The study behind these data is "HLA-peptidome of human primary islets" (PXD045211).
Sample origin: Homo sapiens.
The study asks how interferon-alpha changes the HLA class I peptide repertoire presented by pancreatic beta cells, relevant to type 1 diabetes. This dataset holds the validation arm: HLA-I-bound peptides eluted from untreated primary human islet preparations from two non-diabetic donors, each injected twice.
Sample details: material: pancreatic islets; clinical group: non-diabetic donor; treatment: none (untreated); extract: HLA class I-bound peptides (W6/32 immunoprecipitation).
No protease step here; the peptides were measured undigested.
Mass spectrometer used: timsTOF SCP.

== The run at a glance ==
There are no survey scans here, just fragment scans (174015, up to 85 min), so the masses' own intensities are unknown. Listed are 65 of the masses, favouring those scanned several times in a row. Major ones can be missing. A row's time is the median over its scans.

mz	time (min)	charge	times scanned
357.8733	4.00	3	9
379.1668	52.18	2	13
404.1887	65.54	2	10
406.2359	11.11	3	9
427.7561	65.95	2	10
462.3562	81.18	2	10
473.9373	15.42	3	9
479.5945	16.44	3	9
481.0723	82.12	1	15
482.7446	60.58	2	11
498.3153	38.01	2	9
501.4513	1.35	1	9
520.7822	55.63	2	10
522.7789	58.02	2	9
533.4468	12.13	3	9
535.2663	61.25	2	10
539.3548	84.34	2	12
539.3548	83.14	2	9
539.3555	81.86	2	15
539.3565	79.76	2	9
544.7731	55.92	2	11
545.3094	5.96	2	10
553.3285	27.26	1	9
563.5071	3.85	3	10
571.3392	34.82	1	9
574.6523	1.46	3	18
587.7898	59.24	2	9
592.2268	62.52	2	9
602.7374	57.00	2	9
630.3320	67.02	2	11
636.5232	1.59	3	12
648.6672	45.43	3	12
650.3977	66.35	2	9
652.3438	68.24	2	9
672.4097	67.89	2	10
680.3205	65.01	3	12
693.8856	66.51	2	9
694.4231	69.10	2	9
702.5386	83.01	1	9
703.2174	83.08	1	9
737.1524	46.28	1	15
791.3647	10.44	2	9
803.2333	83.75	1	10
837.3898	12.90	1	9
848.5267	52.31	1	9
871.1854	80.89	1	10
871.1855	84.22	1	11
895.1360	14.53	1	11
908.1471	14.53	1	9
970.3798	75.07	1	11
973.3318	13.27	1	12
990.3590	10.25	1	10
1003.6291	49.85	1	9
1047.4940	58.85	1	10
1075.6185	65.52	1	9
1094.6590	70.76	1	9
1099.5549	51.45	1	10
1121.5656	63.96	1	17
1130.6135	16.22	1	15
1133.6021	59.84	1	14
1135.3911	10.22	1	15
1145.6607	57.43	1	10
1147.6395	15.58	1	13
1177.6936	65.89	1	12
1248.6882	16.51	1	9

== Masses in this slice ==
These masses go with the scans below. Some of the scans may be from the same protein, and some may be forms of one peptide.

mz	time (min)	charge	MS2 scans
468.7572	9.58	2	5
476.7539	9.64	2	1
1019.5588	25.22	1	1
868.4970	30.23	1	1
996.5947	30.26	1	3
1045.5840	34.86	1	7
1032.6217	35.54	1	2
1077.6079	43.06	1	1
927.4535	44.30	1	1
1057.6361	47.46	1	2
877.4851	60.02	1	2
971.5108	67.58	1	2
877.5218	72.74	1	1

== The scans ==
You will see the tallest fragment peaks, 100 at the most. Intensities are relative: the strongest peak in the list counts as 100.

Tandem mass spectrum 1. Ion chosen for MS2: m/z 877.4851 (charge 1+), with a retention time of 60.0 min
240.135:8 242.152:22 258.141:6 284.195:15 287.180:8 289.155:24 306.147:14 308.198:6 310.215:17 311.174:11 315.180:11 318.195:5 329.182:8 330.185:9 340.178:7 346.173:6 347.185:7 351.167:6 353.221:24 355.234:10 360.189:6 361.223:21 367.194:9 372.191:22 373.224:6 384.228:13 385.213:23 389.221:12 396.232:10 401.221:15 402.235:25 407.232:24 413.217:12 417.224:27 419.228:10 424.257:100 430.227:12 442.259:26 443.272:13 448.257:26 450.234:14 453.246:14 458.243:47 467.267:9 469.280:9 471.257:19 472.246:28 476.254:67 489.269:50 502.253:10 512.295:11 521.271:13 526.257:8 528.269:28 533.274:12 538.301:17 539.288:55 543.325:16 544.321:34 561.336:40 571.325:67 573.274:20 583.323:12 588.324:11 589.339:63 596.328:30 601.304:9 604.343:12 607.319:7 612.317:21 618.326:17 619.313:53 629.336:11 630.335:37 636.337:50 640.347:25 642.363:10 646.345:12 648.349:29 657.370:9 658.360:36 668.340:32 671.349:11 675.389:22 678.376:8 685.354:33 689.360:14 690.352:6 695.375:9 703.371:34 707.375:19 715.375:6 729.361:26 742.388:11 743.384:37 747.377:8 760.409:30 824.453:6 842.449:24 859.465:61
Matches: {"GLAFSLNGV": "99%"}
Source protein: Signal peptide peptidase (HM13, Q8TCT9)
Peak annotations:
  242.152 b3+
  289.155 y3+
  306.147 int AFS
  361.223 a4+
  372.191 int SLNG
  384.228 y4-H2O+
  385.213 y4-NH3+
  389.221 b4+
  402.235 y4+
  419.228 int LAFS
  448.257 a5+
  458.243 b5-H2O+
  471.257 y5-H2O+
  472.246 y5-NH3+
  476.254 b5+
  489.269 y5+
  561.336 a6+
  571.325 b6-H2O+
  589.339 b6+
  618.326 y6-H2O+
  619.313 y6-NH3+
  636.337 y6+
  675.389 a7+
  689.360 y7-H2O+
  690.352 y7-NH3+
  703.371 b7+
  707.375 y7+
  742.388 b8-H2O+
  743.384 b8-NH3+
  760.409 b8+
  859.465 parent-H2O+

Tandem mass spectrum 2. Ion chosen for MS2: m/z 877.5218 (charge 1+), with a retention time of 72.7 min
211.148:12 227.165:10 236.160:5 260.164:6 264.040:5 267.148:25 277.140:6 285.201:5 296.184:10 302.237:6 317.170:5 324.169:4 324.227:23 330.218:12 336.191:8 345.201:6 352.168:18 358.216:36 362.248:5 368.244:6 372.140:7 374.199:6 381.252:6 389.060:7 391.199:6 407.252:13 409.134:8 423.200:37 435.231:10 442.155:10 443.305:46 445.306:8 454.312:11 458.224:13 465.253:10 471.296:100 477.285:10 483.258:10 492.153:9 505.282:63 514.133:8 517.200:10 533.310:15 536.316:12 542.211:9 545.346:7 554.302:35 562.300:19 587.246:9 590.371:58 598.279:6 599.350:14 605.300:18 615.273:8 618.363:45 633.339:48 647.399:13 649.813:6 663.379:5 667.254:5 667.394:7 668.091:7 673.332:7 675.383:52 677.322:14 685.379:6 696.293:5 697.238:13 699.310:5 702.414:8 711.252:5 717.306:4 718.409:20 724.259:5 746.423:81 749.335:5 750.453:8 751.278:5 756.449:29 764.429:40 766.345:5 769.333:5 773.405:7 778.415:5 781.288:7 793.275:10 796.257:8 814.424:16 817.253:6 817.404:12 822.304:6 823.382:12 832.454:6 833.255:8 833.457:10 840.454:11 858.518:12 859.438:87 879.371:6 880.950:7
Matches: {"LPIFFGAL": "98%"}
Source protein: Signal peptide peptidase (HM13, Q8TCT9)
Peak annotations:
  211.148 b2+
  260.164 y3+
  324.227 b3+
  352.168 int FFG
  358.216 int PIF
  423.200 int FFGA
  443.305 a4+
  465.253 int IFFG
  471.296 b4+
  505.282 int PIFF
  554.302 y5+
  562.300 int PIFFG
  590.371 a5+
  618.363 b5+
  633.339 int PIFFGA
  647.399 a6+
  667.394 y6+
  675.383 b6+
  746.423 b7+
  764.429 y7+

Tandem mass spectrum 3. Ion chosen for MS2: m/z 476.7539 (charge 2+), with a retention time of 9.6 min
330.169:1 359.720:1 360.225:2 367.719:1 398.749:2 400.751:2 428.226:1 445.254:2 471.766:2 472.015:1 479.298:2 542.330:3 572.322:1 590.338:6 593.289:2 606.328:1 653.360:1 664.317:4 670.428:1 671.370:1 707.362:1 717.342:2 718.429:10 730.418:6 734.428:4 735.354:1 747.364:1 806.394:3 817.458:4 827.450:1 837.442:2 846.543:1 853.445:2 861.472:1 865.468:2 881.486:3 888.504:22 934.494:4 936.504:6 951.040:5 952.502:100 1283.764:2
Matches: {"SM[Oxidation]KMVAAAK": "65%", "SMKM[Oxidation]VAAAK": "30%"}
The site of the modification is ambiguous.
Source protein: ATP synthase F(1) complex subunit gamma, mitochondrial (ATP5F1C, P36542)
Peak annotations, assuming the first:
  359.720 y7++
  360.225 y4+
  590.338 y6+
  593.289 b5+
  664.317 b6+
  707.362 a7+
  717.342 b7-H2O+
  718.429 y7+
  735.354 b7+
  806.394 b8+
  865.468 y8+
  952.502 parent+

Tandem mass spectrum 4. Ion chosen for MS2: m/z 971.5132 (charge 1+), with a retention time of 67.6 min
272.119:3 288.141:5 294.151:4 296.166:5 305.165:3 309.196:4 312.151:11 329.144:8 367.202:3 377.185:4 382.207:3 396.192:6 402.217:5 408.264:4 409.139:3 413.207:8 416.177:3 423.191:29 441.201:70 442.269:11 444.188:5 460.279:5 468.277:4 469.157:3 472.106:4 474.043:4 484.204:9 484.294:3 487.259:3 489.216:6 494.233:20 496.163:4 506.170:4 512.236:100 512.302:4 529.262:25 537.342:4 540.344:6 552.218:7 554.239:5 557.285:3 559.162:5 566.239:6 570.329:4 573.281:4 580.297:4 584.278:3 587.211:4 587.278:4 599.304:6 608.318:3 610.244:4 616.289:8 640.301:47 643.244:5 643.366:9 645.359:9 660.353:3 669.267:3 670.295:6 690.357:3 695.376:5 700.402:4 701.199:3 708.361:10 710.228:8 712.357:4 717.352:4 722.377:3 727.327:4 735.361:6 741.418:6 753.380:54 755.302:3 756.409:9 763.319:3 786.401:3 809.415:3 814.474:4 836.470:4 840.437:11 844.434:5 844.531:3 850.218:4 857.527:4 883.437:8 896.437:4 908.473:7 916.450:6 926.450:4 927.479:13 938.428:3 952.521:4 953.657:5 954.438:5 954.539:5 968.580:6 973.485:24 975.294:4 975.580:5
Matches: {"[Gln->pyro-Glu]-QLSEAQLSL": "99%"}
Source protein: Endoplasmic reticulum membrane sensor NFE2L1 (NFE2L1, Q14494)
Peak annotations:
  312.151 b3+
  329.144 int EAQ
  413.207 a4+
  416.177 int SEAQ
  423.191 b4-H2O+
  441.201 b4+
  442.269 y4-H2O+
  460.279 y4+
  494.233 b5-H2O+
  512.236 b5+
  640.301 b6+
  660.353 y6+
  735.361 b7-H2O+
  753.380 b7+
  840.437 b8+

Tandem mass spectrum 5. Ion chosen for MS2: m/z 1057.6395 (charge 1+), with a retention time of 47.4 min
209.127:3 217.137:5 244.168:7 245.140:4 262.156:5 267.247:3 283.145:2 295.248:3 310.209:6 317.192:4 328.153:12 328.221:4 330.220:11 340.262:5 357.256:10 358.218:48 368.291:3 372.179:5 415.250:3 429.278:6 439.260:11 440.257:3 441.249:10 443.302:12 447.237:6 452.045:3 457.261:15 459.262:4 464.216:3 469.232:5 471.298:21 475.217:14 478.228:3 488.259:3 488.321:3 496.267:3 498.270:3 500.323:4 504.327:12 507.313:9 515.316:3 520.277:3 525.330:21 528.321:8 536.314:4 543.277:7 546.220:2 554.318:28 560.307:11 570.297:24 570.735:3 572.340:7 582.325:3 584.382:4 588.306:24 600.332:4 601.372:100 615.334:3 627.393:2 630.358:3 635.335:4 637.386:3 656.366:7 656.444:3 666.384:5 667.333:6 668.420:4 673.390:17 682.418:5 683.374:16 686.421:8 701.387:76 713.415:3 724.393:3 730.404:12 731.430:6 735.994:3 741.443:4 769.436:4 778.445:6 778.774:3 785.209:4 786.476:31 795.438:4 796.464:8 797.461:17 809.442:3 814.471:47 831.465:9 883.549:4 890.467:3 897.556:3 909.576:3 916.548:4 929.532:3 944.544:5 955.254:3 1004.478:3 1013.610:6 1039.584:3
Matches: {"LITEPFLPK": "99%"}
Source protein: UDP-galactose translocator (SLC35A2, P78381)
Peak annotations:
  244.168 y2+
  328.153 int TEP
  328.221 b3+
  357.256 y3+
  358.218 int PFL
  439.260 b4-H2O+
  440.257 b4-H2O+ 13C
  457.261 b4+
  475.217 int TEPF
  504.327 y4+
  536.314 b5-H2O+
  554.318 b5+
  601.372 y5+
  673.390 a6+
  683.374 b6-H2O+
  701.387 b6+
  730.404 y6+
  786.476 a7+
  796.464 b7-H2O+
  814.471 b7+
  831.465 y7+
  944.544 y8+
  1039.584 parent-H2O+

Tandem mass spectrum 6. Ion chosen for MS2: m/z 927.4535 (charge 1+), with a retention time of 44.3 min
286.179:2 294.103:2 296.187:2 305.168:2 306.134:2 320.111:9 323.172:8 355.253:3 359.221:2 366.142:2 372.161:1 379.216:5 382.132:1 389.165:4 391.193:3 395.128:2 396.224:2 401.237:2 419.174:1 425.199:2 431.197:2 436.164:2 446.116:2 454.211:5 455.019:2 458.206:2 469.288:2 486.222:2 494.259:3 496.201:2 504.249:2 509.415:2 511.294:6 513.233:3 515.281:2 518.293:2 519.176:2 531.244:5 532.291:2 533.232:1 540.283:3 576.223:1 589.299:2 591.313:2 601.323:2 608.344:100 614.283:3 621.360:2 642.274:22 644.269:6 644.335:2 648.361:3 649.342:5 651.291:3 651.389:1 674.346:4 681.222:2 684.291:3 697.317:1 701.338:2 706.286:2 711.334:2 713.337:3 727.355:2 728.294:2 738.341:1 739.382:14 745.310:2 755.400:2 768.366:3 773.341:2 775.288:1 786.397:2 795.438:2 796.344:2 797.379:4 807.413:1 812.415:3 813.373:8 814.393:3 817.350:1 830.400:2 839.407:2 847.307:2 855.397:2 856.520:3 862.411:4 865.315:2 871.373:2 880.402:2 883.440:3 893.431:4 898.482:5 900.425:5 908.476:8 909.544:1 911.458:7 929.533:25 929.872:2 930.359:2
Matches: {"GMMPPQPGI": "90%"}
Source protein: BUB3-interacting and GLEBS motif-containing protein ZNF207 (ZNF207, O43670)
Peak annotations:
  286.179 y3+
  320.111 b3+
  323.172 int PPQ
  396.224 y4-H2O+
  454.211 int MPPQ
  494.259 y5-NH3+
  496.201 b5-H2O+
  511.294 y5+
  591.313 y6-NH3+
  608.344 y6+
  614.283 a6+
  642.274 b6+
  739.382 y7+
  768.366 a8+
  796.344 b8+

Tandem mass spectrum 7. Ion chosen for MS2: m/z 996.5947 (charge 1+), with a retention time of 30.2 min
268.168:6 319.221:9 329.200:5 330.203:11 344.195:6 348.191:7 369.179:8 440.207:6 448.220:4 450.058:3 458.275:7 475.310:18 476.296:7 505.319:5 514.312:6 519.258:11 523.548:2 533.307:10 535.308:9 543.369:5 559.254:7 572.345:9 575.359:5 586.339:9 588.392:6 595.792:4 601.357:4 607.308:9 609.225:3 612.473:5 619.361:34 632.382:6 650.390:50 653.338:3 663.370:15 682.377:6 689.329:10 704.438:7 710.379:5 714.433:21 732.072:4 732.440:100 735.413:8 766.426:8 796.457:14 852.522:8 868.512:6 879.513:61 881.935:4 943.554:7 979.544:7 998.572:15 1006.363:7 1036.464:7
Matches: {"KAFKGSIFV": "99%"}
Source protein: Lupus La protein (SSB, P05455)
Peak annotations:
  319.221 a3+
  348.191 int SIF
  458.275 b4-NH3+
  475.310 b4+
  514.312 b5-H2O+
  601.357 b6-H2O+
  619.361 b6+
  632.382 y6-H2O+
  650.390 y6+
  714.433 b7-H2O+
  732.440 b7+
  868.512 y8+
  879.513 b8+
  979.544 parent-NH3+

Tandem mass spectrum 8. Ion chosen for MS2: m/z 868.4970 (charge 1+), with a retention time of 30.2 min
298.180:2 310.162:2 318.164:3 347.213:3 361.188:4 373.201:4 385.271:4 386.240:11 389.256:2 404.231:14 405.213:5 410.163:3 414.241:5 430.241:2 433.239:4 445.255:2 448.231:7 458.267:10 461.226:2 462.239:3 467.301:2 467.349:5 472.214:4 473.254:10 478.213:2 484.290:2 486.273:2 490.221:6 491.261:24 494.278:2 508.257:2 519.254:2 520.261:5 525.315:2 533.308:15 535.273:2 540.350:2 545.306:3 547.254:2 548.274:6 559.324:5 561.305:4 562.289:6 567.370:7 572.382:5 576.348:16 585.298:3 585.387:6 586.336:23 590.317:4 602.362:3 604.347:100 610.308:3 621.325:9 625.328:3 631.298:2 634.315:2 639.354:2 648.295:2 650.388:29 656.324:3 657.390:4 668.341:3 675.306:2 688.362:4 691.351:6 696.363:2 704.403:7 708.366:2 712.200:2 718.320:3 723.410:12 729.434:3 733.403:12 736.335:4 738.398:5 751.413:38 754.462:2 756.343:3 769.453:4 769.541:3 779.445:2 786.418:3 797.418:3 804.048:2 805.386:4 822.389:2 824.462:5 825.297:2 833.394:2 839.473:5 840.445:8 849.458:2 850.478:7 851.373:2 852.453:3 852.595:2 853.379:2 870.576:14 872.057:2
Relative to scan 7, the neutral mass is about 128.10 Da lighter. Recurring here: scan 7's y6+. Moved by the same mass: that scan's b4+ to 347.213 (b3+ here), b6+ to 491.261 (b5+ here), b7+ to 604.347 (b6+ here), b8+ to 751.413 (b7+ here).
Matches: {"AFKGSIFV": "99%"}
Source protein: Lupus La protein (SSB, P05455)
Peak annotations:
  347.213 b3+
  386.240 int KGSI
  404.231 b4+
  405.213 int GSIF
  473.254 b5-H2O+
  491.261 b5+
  576.348 a6+
  586.336 b6-H2O+
  604.347 b6+
  650.388 y6+
  723.410 a7+
  733.403 b7-H2O+
  751.413 b7+
  779.445 y7-H2O+
  850.478 parent-H2O+

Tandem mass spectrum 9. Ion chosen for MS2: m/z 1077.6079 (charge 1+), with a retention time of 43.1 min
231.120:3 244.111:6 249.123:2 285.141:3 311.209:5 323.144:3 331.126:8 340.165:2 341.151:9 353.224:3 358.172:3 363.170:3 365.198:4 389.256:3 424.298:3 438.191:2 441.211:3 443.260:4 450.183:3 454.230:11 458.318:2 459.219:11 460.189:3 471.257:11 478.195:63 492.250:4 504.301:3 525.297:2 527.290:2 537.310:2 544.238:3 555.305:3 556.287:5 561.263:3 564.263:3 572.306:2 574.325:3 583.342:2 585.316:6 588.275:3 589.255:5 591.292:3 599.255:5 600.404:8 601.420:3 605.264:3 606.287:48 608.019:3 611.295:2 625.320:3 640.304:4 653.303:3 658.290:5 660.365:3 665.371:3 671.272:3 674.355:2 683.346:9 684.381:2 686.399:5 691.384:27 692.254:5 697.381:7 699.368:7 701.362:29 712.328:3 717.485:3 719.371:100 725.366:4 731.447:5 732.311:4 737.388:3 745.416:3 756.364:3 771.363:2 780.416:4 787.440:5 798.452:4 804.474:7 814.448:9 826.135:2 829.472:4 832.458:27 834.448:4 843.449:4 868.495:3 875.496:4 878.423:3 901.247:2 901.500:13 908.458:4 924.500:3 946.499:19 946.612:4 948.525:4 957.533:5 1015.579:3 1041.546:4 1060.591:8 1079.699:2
Matches: {"FTNDKIINL": "99%"}
Source protein: Endoplasmic reticulum membrane sensor NFE2L1 (NFE2L1, Q14494)
Peak annotations:
  249.123 b2+
  331.126 int TND
  358.172 int NDK
  363.170 b3+
  459.219 int TNDK
  460.189 b4-H2O+
  471.257 int NDKI
  478.195 b4+
  588.275 b5-H2O+
  589.255 b5-NH3+
  600.404 y5+
  606.287 b5+
  691.384 a6+
  701.362 b6-H2O+
  719.371 b6+
  814.448 b7-H2O+
  829.472 y7+
  832.458 b7+
  946.499 b8+

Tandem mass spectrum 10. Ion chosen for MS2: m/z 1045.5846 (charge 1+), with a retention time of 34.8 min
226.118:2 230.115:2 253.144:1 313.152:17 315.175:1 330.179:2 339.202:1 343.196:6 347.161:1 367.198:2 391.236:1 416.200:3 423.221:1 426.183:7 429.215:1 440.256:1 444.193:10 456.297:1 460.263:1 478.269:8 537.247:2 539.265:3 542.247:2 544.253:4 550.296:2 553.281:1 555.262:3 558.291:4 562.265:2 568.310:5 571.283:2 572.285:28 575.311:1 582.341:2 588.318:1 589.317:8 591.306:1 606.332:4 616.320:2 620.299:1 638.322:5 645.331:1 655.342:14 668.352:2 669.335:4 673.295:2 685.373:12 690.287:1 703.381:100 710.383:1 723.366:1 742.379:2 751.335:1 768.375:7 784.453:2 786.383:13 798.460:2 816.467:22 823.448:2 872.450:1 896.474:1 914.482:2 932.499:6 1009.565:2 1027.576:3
Matches: {"TQLPQSMKI": "99%"}
Source protein: Short transient receptor potential channel 4-associated protein (TRPC4AP, Q8TEL6)
Peak annotations:
  226.118 int PQ
  230.115 b2+
  313.152 int PQS
  339.202 int QLP
  343.196 b3+
  391.236 y3+
  423.221 b4-NH3+
  440.256 b4+
  444.193 int PQSM
  460.263 y4-H2O+
  478.269 y4+
  550.296 b5-H2O+
  568.310 b5+
  572.285 int PQSMK
  588.318 y5-H2O+
  606.332 y5+
  638.322 b6-NH3+
  655.342 b6+
  685.373 y6-H2O+
  703.381 y6+
  768.375 b7-H2O+
  786.383 b7+
  798.460 y7-H2O+
  816.467 y7+
  896.474 b8-H2O+
  914.482 b8+
  1027.576 parent-H2O+

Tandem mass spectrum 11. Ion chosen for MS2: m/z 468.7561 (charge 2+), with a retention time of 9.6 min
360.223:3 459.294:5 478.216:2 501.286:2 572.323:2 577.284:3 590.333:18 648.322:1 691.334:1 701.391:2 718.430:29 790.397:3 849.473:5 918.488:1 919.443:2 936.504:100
Matches: {"SMKMVAAAK": "99%"}
Source protein: ATP synthase F(1) complex subunit gamma, mitochondrial (ATP5F1C, P36542)
Peak annotations:
  360.223 y4+
  459.294 y5+
  478.216 b4+
  577.284 b5+
  590.333 y6+
  648.322 b6+
  718.430 y7+
  790.397 b8+
  849.473 y8+
  936.504 parent+

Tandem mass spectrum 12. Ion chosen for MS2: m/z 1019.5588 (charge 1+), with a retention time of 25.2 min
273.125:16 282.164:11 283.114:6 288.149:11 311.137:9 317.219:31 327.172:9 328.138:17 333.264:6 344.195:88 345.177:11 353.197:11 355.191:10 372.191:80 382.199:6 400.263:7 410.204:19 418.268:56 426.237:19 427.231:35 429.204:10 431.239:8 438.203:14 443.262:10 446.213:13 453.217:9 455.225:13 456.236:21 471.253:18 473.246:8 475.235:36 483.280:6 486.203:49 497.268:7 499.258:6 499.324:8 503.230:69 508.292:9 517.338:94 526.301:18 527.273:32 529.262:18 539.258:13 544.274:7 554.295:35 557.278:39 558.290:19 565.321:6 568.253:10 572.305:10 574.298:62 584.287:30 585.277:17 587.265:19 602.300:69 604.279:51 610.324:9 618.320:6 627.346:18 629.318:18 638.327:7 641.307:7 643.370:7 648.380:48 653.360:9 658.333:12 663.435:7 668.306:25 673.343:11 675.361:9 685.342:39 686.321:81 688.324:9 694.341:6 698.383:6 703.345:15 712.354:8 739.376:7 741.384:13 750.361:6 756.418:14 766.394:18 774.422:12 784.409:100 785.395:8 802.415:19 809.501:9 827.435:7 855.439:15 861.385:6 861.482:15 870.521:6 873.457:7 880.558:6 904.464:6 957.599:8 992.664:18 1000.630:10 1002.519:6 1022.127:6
Matches: {"GTNVMVTVAK": "99%"}
Source protein: Signal peptide peptidase (HM13, Q8TCT9)
Peak annotations:
  273.125 b3+
  317.219 y3+
  344.195 a4+
  372.191 b4+
  400.263 y4-H2O+
  418.268 y4+
  431.239 int VMVT
  446.213 int TNVM
  475.235 a5+
  486.203 b5-NH3+
  499.324 y5-H2O+
  503.230 b5+
  517.338 y5+
  574.298 a6+
  584.287 b6-H2O+
  585.277 b6-NH3+
  602.300 b6+
  648.380 y6+
  675.361 a7+
  685.342 b7-H2O+
  686.321 b7-NH3+
  703.345 b7+
  774.422 a8+
  784.409 b8-H2O+
  785.395 b8-NH3+
  802.415 b8+
  855.439 b9-H2O+
  861.482 y8+
  873.457 b9+
  1002.519 parent-NH3+

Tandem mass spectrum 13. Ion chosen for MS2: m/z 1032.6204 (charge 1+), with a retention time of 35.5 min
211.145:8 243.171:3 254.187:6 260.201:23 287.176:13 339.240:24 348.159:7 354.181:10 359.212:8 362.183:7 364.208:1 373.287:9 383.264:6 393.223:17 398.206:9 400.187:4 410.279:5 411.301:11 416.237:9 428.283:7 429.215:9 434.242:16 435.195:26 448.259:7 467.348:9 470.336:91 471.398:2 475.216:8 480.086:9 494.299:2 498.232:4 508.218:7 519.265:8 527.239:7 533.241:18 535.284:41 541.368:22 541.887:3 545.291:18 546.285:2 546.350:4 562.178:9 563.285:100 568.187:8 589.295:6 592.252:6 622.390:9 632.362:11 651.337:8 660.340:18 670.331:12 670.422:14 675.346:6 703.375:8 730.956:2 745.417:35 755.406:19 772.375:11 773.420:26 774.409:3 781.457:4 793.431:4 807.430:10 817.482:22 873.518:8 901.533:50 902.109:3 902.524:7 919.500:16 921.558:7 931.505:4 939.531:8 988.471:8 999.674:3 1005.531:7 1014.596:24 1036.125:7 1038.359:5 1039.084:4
Matches: {"KSFEAPIKL": "99%"}
Source protein: Signal peptide peptidase (HM13, Q8TCT9)
Peak annotations:
  211.145 int PI
  260.201 y2+
  339.240 int PIK
  348.159 int FEA
  373.287 y3+
  410.279 int APIK
  435.195 int SFEA
  470.336 y4+
  475.216 b4-NH3+
  535.284 a5+
  541.368 y5+
  545.291 b5-H2O+
  546.285 b5-H2O+ 13C
  563.285 b5+
  660.340 b6+
  670.422 y6+
  755.406 b7-H2O+
  773.420 b7+
  817.482 y7+
  873.518 a8+
  901.533 b8+
  902.524 b8+ 13C
  1014.596 parent-H2O+

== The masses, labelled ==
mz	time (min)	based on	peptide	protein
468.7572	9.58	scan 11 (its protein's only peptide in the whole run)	SMKMVAAAK	ATP5F1C (rests on one peptide)
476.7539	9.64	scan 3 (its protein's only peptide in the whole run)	SM[Oxidation]KMVAAAK (site uncertain)	ATP5F1C (rests on one peptide)
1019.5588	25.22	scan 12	GTNVMVTVAK	HM13
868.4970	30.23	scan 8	AFKGSIFV	SSB
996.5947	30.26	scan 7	KAFKGSIFV	SSB
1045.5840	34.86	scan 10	TQLPQSMKI	TRPC4AP
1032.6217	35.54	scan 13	KSFEAPIKL	HM13
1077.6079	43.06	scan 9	FTNDKIINL	NFE2L1
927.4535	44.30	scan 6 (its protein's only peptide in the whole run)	GMMPPQPGI	ZNF207 (rests on one peptide)
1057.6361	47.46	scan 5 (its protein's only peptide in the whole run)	LITEPFLPK	SLC35A2 (rests on one peptide)
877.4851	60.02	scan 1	GLAFSLNGV	HM13
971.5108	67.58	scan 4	[Gln->pyro-Glu]-QLSEAQLSL	NFE2L1
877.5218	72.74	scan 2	LPIFFGAL	HM13

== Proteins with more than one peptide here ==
- Scans 1, 2, 12 and 13: 4 peptides of Signal peptide peptidase (HM13, Q8TCT9). These scans cover residues 45-52, 189-197 and 225-242 of its 377 residues.
- Scans 4 and 9: 2 peptides of Endoplasmic reticulum membrane sensor NFE2L1 (NFE2L1, Q14494). These scans cover residues 625-633 and 646-654 of its 772 residues.
- Scans 7 and 8: 2 peptides of Lupus La protein (SSB, P05455). These scans cover residues 148-156 of its 408 residues.